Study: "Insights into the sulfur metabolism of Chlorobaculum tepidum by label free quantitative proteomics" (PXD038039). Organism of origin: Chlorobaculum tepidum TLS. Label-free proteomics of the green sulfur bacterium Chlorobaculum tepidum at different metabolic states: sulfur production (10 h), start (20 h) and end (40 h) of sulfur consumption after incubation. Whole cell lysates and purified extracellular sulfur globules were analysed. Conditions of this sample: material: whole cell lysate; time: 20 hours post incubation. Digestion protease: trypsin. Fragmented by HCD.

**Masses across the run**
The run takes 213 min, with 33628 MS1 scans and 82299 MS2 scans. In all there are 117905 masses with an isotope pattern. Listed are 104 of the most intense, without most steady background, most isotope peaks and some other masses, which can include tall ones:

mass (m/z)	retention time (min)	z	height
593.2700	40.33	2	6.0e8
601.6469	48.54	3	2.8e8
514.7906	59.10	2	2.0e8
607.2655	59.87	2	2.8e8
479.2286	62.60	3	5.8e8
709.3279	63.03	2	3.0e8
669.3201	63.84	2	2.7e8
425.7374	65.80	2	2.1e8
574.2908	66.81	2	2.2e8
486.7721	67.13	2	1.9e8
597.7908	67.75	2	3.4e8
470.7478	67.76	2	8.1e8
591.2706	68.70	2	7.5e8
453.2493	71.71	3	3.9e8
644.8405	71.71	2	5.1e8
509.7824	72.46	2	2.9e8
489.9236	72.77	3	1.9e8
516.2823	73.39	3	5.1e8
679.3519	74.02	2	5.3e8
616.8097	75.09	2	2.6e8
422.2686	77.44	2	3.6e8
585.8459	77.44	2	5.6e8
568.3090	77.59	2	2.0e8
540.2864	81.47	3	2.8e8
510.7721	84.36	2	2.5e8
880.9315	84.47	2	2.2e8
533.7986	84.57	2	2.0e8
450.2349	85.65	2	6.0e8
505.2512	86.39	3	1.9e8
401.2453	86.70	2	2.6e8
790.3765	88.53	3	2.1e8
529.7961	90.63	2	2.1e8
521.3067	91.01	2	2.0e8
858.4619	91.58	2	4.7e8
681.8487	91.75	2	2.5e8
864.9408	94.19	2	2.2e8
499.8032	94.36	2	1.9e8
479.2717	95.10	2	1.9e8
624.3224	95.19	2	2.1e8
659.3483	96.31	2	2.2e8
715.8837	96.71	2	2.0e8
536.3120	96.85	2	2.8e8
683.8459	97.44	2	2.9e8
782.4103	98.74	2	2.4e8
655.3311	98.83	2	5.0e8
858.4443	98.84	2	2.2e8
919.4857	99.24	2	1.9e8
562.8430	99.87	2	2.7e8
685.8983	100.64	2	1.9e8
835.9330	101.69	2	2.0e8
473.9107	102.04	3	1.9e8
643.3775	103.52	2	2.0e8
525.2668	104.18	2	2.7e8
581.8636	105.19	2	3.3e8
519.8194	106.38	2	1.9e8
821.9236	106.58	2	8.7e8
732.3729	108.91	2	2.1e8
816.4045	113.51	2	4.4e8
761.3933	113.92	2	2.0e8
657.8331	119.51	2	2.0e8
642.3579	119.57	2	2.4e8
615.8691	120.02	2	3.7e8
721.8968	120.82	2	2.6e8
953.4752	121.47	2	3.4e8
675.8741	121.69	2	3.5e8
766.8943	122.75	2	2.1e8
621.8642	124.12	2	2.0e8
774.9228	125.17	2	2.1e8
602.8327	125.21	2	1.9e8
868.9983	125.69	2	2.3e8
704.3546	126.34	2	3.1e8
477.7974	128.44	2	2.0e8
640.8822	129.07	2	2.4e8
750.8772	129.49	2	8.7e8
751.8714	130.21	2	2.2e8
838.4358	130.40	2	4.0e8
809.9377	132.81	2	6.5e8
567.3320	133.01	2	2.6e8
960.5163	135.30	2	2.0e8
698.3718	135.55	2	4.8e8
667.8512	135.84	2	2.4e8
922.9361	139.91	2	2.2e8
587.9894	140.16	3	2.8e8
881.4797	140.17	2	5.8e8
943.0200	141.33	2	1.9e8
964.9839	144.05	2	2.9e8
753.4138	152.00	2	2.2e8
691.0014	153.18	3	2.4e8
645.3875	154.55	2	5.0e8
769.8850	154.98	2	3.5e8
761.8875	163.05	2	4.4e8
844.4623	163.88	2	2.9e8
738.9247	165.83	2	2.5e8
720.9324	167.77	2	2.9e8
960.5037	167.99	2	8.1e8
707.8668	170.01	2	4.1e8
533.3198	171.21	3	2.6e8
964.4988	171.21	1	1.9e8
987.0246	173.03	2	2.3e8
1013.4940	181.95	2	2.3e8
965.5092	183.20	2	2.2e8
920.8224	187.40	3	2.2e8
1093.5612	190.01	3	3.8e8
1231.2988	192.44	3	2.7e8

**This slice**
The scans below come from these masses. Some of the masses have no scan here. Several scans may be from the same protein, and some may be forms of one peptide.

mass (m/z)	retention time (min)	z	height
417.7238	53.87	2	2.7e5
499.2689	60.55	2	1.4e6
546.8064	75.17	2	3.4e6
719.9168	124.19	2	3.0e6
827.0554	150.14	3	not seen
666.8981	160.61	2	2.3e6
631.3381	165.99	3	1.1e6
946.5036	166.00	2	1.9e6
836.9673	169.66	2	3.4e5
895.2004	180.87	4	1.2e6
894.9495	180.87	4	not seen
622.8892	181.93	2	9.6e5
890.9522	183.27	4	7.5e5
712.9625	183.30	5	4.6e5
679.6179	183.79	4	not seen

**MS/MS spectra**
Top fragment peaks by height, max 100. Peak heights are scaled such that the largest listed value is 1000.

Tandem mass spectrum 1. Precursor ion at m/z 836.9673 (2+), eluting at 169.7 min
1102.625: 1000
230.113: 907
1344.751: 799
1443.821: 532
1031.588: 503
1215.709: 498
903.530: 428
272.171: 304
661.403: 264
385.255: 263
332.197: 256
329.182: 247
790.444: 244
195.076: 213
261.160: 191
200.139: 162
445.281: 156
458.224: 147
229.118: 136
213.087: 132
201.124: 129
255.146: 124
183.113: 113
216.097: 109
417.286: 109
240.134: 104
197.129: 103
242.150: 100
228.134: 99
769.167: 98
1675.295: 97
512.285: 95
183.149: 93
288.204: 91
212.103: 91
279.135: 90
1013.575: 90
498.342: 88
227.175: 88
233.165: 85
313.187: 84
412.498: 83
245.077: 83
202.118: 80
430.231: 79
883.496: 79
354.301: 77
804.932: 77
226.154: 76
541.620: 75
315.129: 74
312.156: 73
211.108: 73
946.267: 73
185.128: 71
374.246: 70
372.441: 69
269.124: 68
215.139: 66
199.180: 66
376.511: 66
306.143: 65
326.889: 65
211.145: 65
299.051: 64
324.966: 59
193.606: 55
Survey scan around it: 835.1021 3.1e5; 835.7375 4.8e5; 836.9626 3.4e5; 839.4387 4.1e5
Proposed peptide: TQVELAQLEYLLPR (confident, 99%)
Protein: GTPase HflX (hflX, Q8KCN0)
Assigned peaks: 1102.63: y9, 230.11: b2, 1344.75: y11, 1443.82: y12, 1031.59: y8, 1215.71: y10, 903.53: y7, 272.17: y2, 661.40: y5, 385.26: y3, 329.18: b3, 790.44: y6, 200.14: QV-28 internal, 458.22: b4, 229.12: VE internal, 213.09: b2-17, 201.12: VE-28 internal, 255.15: y2-17, 242.15: QL internal, 228.13: QV internal, 183.15: LP-28 internal, 212.10: b2-18, 1013.58: y8-18, 498.34: y4, 227.18: LL internal, 313.19: LAQ internal, 202.12: a2, 430.23: a4, 883.50: b8, 312.16: b3-17, 211.11: VE-18 internal, 185.13: LA internal, 199.18: LL-28 internal, 211.15: LP internal

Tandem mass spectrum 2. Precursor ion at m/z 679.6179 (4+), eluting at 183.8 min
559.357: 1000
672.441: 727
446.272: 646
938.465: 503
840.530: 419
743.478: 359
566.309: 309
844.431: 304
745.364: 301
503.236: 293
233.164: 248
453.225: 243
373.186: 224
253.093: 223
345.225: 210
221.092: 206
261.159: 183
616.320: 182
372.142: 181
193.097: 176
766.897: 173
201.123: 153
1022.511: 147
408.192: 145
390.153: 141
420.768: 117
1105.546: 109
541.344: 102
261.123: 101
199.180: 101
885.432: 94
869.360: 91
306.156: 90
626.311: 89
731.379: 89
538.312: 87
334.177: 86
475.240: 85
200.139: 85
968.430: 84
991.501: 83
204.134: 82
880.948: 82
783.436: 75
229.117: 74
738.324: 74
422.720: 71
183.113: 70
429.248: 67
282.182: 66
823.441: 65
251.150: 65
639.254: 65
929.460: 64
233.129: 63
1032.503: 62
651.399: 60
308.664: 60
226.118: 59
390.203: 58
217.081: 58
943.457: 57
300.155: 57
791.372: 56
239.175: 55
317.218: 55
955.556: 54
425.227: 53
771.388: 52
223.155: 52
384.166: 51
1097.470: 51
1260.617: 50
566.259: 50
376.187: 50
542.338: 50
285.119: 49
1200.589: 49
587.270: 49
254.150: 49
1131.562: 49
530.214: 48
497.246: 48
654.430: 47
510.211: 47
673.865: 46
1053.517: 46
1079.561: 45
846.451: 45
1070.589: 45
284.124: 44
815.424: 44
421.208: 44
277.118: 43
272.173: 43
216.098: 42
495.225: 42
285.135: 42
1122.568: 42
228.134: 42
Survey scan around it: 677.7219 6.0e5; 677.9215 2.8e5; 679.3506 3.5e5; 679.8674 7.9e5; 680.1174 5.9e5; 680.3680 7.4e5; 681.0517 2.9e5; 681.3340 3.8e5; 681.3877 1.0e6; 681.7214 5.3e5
Proposed peptide: HDHIIEVFNKIDALDDPAILTGLR (confident, 99%)
Protein: GTPase HflX (hflX, Q8KCN0)
Assigned peaks: 559.36: y5, 672.44: y6, 446.27: y4, 938.47: b16^2+, 840.53: y8, 743.48: y7, 844.43: b7, 745.36: b6, 503.24: b4, 373.19: b6^2+, 253.09: b2, 345.23: y3, 616.32: b5, 372.14: b3-18, 766.90: b13^2+, 201.12: EV-28 internal, 1022.51: b18^2+, 390.15: b3, 420.77: y8^2+, 1105.55: b9, 541.34: y5-18, 731.38: b12^2+, 475.24: a4, 991.50: b8, 880.95: b15^2+, 229.12: EV internal, 422.72: b7^2+, 429.25: y4-17, 282.18: PAI internal, 823.44: b14^2+, 251.15: HI internal, 929.46: b16-18^2+, 308.66: b5^2+, 300.16: IDA internal, 955.56: y9, 223.16: HI-28 internal, 376.19: EVF internal, 654.43: y6-18, 673.87: b11^2+, 1070.59: y10, 284.12: DPA internal

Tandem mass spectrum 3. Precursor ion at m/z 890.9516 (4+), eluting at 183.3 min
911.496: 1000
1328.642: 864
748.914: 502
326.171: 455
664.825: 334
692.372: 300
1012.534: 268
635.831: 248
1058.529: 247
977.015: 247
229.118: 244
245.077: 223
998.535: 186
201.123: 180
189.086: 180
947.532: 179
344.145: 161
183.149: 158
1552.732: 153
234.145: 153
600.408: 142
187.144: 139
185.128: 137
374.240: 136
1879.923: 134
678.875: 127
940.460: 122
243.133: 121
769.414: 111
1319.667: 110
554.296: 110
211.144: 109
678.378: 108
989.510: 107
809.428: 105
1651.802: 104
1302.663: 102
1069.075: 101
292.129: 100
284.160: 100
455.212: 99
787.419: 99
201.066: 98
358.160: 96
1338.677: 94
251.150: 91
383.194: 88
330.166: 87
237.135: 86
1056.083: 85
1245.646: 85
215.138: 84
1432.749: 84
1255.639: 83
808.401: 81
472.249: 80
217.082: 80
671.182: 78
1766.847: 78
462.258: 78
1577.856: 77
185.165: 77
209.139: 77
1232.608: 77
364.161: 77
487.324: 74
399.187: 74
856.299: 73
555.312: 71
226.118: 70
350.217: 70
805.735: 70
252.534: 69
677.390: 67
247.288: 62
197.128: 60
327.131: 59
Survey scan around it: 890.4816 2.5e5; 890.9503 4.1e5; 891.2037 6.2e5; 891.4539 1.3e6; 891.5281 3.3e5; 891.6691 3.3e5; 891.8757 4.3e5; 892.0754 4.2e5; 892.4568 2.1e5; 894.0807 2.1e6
Proposed peptide: STLDEVLQADFLLHVIDVSHPGFEEHMQVVR (fairly confident, 90%)
Protein: GTPase HflX (hflX, Q8KCN0)
Assigned peaks: 1328.64: y11, 664.83: y11^2+, 1058.53: y18^2+, 189.09: b2, 344.15: DEV internal, 1552.73: y13, 1879.92: y16, 940.46: y16^2+, 769.41: y6, 1651.80: y14, 1302.66: y22^2+, 284.16: b3-18, 358.16: LDE internal, 330.17: TLD internal, 399.19: b4-18, 350.22: LHV internal

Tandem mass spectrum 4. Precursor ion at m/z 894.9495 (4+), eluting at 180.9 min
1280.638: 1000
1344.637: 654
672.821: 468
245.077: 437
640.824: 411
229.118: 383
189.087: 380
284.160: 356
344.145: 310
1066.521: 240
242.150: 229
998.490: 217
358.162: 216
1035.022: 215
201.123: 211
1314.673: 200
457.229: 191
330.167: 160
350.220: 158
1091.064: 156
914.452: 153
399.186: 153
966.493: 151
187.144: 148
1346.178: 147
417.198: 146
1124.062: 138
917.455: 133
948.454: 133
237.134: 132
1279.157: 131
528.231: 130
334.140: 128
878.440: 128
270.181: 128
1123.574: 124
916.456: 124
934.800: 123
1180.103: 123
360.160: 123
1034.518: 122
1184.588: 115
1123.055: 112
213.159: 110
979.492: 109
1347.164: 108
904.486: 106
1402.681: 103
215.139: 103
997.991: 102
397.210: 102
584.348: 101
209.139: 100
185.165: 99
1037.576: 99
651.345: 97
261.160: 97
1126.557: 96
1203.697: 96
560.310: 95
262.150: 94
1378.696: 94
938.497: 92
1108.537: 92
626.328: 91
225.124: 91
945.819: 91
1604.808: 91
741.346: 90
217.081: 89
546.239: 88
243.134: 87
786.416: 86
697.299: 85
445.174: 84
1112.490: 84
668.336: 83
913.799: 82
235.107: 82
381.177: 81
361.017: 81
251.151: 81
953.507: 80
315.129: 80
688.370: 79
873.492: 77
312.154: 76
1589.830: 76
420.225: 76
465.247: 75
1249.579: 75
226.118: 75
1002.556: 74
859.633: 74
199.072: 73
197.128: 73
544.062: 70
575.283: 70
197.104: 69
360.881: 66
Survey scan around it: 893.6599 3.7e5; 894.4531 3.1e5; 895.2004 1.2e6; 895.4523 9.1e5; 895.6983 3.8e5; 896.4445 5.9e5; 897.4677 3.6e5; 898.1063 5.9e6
Against scan 3, this peptide measures about 15.99 Da heavier. The peaks in common include scan 3's b2. Shifted by that mass, divided by the ion's charge: scan 3's y11 to 1344.64, y11^2+ to 672.82, y16^2+ to 948.45, y18^2+ to 1066.52.
Proposed peptide: STLDEVLQADFLLHVIDVSHPGFEEHM[+15.9949]QVVR (fairly confident, 90%)
Protein: GTPase HflX (hflX, Q8KCN0)
Assigned peaks: 1280.64: y11-64, 1344.64: y11, 672.82: y11^2+, 640.82: y11-64^2+, 189.09: b2, 284.16: b3-18, 344.15: DEV internal, 1066.52: y18^2+, 998.49: y17^2+ 13C, 358.16: LDE internal, 1035.02: y18-64^2+ 13C, 457.23: LDEV internal, 330.17: TLD internal, 350.22: LHV internal, 1091.06: y19-64^2+, 914.45: y7, 399.19: b4-18, 1346.18: y23^2+, 417.20: b4, 948.45: y16^2+, 528.23: b5-18, 334.14: ADF internal, 916.46: y16-64^2+, 1034.52: y18-64^2+, 1123.06: y19^2+, 979.49: y8-64, 997.99: y17^2+, 584.35: y5-64, 1126.56: y9-64, 741.35: y12^2+, 546.24: b5, 697.30: PGFEEH internal, 315.13: QAD internal, 312.15: TLD-18 internal, 465.25: HVID internal

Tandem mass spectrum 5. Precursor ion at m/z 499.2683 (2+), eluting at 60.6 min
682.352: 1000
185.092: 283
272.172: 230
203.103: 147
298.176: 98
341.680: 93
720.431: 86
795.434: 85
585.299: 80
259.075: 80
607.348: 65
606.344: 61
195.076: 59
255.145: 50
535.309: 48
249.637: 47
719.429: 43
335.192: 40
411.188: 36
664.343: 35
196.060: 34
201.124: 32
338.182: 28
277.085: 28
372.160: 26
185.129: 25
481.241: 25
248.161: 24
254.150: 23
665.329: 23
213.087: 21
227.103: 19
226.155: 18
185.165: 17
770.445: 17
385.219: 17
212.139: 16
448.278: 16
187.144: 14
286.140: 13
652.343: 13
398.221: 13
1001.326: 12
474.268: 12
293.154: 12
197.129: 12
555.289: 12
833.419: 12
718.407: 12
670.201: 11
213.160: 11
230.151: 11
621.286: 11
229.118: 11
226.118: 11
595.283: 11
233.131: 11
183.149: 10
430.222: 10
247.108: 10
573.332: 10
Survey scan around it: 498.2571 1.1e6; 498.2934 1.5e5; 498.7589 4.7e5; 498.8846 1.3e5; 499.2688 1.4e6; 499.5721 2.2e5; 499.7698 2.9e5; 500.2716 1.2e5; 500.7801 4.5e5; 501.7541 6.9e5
Proposed peptide: TTIPSPEPR (confident, 99%)
Protein: GTPase HflX (hflX, Q8KCN0)
Assigned peaks: 682.35: y6, 185.09: b2-18, 272.17: y2, 203.10: b2, 298.18: b3-18, 341.68: y6^2+, 795.43: y7, 585.30: y5, 255.15: y2-17, 249.64: y4^2+, 411.19: PSPE internal, 664.34: y6-18, 481.24: y4-17, 665.33: y6-17, 227.10: PE internal, 398.22: y7^2+, 293.15: y5^2+
Likely interfering peptide: EM[+15.9949]LASLSTK/2 at m/z 498.26, with 248.16: y2, 277.09: b2, 335.19: y3, 448.28: y4, 535.31: y5, 606.34: y6, 719.43: y7

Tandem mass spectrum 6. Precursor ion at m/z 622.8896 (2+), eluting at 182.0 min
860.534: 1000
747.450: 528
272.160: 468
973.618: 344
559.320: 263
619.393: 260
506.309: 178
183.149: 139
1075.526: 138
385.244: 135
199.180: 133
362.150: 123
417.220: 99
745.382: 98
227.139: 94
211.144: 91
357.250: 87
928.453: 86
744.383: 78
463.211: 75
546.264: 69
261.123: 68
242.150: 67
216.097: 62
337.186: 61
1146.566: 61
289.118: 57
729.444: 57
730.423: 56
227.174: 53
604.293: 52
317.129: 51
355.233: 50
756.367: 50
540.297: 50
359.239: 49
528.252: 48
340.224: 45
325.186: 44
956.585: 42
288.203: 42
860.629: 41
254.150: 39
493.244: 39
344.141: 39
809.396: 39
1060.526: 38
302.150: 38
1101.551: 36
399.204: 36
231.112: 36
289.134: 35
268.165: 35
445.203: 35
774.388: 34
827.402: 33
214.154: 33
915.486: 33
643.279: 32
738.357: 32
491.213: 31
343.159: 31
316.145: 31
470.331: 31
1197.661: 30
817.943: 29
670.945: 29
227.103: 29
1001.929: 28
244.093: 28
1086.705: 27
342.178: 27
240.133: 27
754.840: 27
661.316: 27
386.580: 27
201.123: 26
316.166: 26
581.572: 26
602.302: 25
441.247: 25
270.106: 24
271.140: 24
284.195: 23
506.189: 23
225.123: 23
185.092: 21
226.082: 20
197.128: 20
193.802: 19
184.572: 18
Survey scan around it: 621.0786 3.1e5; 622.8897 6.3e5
Proposed peptide: TGLILQIFAIR (confident, 99%)
Protein: GTPase HflX (hflX, Q8KCN0)
Assigned peaks: 860.53: y7, 747.45: y6, 272.16: b3, 973.62: y8, 619.39: y5, 506.31: y4, 385.24: b4, 199.18: LI-28 internal, 357.25: a4, 242.15: LQ internal, 730.42: y6-17, 227.17: LI internal, 355.23: ILQ internal, 359.24: y3, 956.59: y8-17, 288.20: y2, 254.15: b3-18, 214.15: LQ-28 internal, 1086.71: y9, 284.20: GLI internal

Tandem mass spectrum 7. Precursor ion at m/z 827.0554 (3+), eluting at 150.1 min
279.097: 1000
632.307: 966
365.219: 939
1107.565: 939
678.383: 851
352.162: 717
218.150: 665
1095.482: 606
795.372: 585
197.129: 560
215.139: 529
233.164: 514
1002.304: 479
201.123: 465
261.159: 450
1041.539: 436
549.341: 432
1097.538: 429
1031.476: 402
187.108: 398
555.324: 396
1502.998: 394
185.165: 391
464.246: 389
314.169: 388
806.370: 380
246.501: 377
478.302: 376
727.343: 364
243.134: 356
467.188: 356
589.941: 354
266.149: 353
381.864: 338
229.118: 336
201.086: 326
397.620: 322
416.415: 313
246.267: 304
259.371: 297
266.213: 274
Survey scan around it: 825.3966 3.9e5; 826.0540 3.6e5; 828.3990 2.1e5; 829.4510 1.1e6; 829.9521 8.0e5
Proposed peptide: unknown
A peptide near this m/z would explain some peaks: KM[+15.9949]QEVYDANFENDSLEALFAK/3 at m/z 826.72, with 218.15: y2, 365.22: y3, 478.30: y4, 549.34: y5, 632.31: b5, 678.38: y6, 795.37: b6, 1095.48: b9, 1107.57: y10

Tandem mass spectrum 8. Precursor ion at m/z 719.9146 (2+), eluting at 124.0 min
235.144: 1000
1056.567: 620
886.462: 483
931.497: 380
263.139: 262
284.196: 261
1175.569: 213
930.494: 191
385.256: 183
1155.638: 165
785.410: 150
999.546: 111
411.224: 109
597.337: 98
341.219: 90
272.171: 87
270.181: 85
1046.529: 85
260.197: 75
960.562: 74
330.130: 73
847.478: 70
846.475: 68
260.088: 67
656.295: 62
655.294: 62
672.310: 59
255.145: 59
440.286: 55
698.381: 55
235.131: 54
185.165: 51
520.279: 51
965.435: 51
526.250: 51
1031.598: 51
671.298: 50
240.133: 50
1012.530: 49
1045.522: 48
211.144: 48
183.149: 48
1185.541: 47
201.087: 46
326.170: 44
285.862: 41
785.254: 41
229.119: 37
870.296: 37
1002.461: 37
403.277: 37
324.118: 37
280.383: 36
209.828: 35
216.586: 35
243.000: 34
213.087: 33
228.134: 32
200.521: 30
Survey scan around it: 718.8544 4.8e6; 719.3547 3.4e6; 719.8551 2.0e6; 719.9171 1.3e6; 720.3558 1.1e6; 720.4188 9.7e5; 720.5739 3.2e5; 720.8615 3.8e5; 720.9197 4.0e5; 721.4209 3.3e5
Proposed peptide: AVLVGITSTPDIPR (confident, 99%)
Protein: GTPase HflX (hflX, Q8KCN0)
Assigned peaks: 1056.57: y10, 886.46: y8, 284.20: b3, 385.26: y3, 1155.64: y11, 785.41: y7, 999.55: y9, 597.34: y5, 272.17: y2, 270.18: LVG internal, 255.15: y2-17, 440.29: b5, 698.38: y6, 520.28: y10-17^2+, 326.17: PDI internal

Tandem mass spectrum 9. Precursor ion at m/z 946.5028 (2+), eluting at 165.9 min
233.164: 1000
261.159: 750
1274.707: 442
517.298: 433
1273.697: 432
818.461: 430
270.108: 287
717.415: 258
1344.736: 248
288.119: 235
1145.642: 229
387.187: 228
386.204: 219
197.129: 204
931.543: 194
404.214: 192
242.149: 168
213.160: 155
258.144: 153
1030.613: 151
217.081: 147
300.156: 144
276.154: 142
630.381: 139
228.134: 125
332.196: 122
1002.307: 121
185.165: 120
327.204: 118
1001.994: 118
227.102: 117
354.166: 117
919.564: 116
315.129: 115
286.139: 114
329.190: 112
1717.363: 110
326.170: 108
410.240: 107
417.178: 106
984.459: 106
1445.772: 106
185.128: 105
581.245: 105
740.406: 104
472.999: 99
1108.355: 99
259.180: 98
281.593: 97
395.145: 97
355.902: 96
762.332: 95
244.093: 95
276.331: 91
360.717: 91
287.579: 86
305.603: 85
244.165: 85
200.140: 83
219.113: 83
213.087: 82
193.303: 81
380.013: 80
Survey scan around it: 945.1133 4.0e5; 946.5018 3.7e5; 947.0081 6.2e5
Proposed peptide: FLADTAGADVITSIIQEK (confident, 99%)
Protein: GTPase HflX (hflX, Q8KCN0)
Assigned peaks: 233.16: a2, 261.16: b2, 1274.71: y12 13C, 517.30: y4, 1273.70: y12, 818.46: y7, 270.11: ADT-18 internal, 717.42: y6, 1344.74: y13, 288.12: ADT internal, 1145.64: y10, 387.19: y3-17, 386.20: y3-18, 931.54: y8, 404.21: y3, 242.15: IQ internal, 213.16: VI internal, 258.14: y2-18, 1030.61: y9, 217.08: DT internal, 300.16: LAD internal, 276.15: y2, 630.38: y5, 332.20: b3, 185.17: VI-28 internal, 315.13: AGAD internal, 286.14: ADV internal, 1445.77: y14, 185.13: LA internal, 244.09: GAD internal

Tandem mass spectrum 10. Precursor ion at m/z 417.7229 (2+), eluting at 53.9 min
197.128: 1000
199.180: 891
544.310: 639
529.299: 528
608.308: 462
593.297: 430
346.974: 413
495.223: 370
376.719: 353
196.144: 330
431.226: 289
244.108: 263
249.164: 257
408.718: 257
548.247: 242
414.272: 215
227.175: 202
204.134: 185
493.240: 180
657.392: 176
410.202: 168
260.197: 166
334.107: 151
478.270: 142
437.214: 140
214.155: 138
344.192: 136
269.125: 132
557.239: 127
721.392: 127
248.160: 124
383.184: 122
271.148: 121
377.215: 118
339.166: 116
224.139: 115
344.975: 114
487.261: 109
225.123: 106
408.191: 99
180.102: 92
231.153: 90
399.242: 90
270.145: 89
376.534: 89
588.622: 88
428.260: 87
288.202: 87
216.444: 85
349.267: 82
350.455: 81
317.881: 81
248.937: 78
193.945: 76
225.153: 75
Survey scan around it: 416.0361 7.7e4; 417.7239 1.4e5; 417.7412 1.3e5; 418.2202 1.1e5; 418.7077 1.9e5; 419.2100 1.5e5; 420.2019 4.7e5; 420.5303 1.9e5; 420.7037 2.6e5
Proposed peptide: QIDAM[+15.9949]LK (confident, 98%)
Protein: GTPase HflX (hflX, Q8KCN0)
Assigned peaks: 529.30: y5-64, 593.30: y5, 408.72: parent-18^2+, 414.27: y4-64, 410.20: b4-18, 260.20: y2, 478.27: y4, 214.16: a2, 557.24: b5-18, 339.17: b3-18, 224.14: b2-18, 225.12: b2-17
Likely interfering peptide: IIISGM[+15.9949]GK/2 at m/z 417.74, with 204.13: y2, 227.18: b2, 408.19: y4, 495.22: y5, 608.31: y6, 721.39: y7

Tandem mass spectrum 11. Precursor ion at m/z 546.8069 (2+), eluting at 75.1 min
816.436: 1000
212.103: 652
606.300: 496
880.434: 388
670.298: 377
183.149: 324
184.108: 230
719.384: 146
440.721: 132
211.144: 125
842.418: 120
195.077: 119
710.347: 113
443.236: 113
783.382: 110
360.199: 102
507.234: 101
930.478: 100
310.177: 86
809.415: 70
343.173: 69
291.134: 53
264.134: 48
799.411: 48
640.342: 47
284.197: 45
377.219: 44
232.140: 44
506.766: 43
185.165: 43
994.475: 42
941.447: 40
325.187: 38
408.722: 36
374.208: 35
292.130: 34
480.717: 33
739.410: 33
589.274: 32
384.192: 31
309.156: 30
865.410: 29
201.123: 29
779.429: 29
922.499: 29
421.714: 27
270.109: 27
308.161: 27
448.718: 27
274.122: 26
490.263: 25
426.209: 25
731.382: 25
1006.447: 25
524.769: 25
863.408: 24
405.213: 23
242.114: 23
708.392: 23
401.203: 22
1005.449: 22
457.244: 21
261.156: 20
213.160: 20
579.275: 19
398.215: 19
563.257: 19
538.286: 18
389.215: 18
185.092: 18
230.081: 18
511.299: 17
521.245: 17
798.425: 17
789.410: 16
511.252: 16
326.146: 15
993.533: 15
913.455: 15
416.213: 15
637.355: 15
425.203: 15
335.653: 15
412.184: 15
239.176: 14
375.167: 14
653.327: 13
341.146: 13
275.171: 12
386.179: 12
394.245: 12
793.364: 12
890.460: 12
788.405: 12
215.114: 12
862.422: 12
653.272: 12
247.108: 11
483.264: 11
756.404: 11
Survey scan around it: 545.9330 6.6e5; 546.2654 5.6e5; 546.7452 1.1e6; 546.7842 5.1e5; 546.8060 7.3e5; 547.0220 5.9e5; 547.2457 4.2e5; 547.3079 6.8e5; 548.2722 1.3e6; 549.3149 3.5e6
Proposed peptide: VALVGYTNAGK (fairly confident, 90%)
Protein: GTPase HflX (hflX, Q8KCN0)
Assigned peaks: 710.35: y7, 809.42: y8, 284.20: b3, 922.50: y9, 490.26: y5, 405.21: y8^2+, 389.22: y4, 993.53: y10, 653.33: y6, 275.17: y3

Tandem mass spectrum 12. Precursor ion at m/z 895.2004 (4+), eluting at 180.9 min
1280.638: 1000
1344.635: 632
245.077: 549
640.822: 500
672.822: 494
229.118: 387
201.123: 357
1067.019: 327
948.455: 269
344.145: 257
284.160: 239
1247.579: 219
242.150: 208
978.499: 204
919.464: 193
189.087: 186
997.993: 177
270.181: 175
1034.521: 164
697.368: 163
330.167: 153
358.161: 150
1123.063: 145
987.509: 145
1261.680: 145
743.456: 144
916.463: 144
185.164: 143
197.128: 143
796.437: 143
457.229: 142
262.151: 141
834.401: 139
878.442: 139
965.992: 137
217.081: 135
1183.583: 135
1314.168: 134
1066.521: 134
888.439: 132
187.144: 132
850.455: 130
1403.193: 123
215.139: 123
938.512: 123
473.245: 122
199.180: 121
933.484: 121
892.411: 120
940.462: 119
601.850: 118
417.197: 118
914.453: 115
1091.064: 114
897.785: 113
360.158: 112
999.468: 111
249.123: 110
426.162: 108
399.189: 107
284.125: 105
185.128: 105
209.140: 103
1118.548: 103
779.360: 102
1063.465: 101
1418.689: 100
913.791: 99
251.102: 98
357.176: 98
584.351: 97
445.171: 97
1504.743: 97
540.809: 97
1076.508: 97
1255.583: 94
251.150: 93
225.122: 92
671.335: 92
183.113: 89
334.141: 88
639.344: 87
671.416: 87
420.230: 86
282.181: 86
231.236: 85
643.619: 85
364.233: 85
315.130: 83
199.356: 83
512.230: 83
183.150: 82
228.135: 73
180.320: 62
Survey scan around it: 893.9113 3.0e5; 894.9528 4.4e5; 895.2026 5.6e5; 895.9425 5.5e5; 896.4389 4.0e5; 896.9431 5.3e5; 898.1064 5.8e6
Proposed peptide: STLDEVLQADFLLHVIDVSHPGFEEHM[+15.9949]QVVR selected as M+1 (fairly confident, 85%); something unlisted (doubtful, 15%)
Protein: GTPase HflX (hflX, Q8KCN0)
Assigned peaks: 1280.64: y11-64, 1344.64: y11, 640.82: y11-64^2+, 672.82: y11^2+, 1067.02: y18^2+ 13C, 948.46: y16^2+, 344.15: DEV internal, 284.16: b3-18, 1247.58: y10, 189.09: b2, 997.99: y17^2+, 1034.52: y18-64^2+, 330.17: TLD internal, 358.16: LDE internal, 1123.06: y19^2+, 916.46: y16-64^2+, 457.23: LDEV internal, 834.40: y14^2+, 965.99: y17-64^2+, 1183.58: y10-64, 1066.52: y18^2+, 850.46: y7-64, 940.46: y24^3+, 417.20: b4, 914.45: y7, 1091.06: y19-64^2+, 897.79: y23^3+, 399.19: b4-18, 584.35: y5-64, 334.14: ADF internal, 364.23: LLH internal, 315.13: QAD internal, 512.23: HM[+15.9949]QV internal

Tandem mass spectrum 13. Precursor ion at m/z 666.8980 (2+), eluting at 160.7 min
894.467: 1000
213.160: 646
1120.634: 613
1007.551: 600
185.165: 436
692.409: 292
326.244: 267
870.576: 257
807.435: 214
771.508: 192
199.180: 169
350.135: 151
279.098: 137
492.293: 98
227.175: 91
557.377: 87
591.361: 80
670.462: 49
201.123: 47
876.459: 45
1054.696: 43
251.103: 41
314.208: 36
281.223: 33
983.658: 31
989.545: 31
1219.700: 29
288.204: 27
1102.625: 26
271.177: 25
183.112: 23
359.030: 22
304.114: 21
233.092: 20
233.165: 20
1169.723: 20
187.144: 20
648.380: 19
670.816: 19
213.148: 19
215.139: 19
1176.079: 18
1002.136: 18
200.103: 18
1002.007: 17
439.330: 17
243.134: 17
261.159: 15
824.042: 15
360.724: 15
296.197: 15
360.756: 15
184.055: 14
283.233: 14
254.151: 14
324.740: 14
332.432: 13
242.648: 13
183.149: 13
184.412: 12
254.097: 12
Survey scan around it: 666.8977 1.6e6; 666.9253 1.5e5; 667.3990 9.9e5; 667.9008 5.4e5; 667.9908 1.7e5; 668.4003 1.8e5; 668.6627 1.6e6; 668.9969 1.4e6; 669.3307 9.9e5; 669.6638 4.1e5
Proposed peptide: LVLLSDTVGFIR (confident, 99%)
Protein: GTPase HflX (hflX, Q8KCN0)
Assigned peaks: 894.47: y8, 213.16: b2, 1120.63: y10, 1007.55: y9, 185.17: a2, 692.41: y6, 326.24: b3, 807.44: y7, 199.18: LL-28 internal, 492.29: y4, 227.18: LL internal, 591.36: y5, 201.12: LS internal, 876.46: y8-18, 314.21: LLS internal, 989.55: y9-18, 1219.70: y11, 288.20: y2, 1102.63: y10-18, 271.18: y2-17, 183.11: LS-18 internal, 304.11: SDT internal, 233.17: FI-28 internal, 439.33: b4, 261.16: FI internal, 296.20: LLS-18 internal
Likely interfering peptide: YDAIVTLGVIIR/2 at m/z 666.90, with 279.10: b2, 350.14: b3, 557.38: y5, 670.46: y6, 771.51: y7, 870.58: y8, 983.66: y9, 1054.70: y10, 1169.72: y11

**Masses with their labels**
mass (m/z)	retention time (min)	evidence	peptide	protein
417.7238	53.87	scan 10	QIDAM[+15.9949]LK	hflX
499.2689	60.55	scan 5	TTIPSPEPR	hflX
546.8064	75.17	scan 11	VALVGYTNAGK	hflX
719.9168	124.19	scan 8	AVLVGITSTPDIPR	hflX
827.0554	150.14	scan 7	unknown	-
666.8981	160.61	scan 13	LVLLSDTVGFIR	hflX
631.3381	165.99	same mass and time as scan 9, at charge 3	FLADTAGADVITSIIQEK	hflX
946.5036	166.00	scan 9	FLADTAGADVITSIIQEK	hflX
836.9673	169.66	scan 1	TQVELAQLEYLLPR	hflX
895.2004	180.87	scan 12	STLDEVLQADFLLHVIDVSHPGFEEHM[+15.9949]QVVR selected as M+1	hflX
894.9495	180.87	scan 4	STLDEVLQADFLLHVIDVSHPGFEEHM[+15.9949]QVVR	hflX
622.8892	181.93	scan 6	TGLILQIFAIR	hflX
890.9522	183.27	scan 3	STLDEVLQADFLLHVIDVSHPGFEEHMQVVR	hflX
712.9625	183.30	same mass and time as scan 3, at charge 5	STLDEVLQADFLLHVIDVSHPGFEEHMQVVR	hflX
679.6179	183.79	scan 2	HDHIIEVFNKIDALDDPAILTGLR	hflX

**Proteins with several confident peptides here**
- Scans 1, 2, 3, 4, 5, 6, 8, 9, 10, 11, 12 and 13: 10 peptides of GTPase HflX (hflX, Q8KCN0). These scans cover residues 2-10, 13-26, 38-55, 110-120, 128-141, 204-214, 251-262, 274-304, 314-337 and 416-422 of its 441 residues.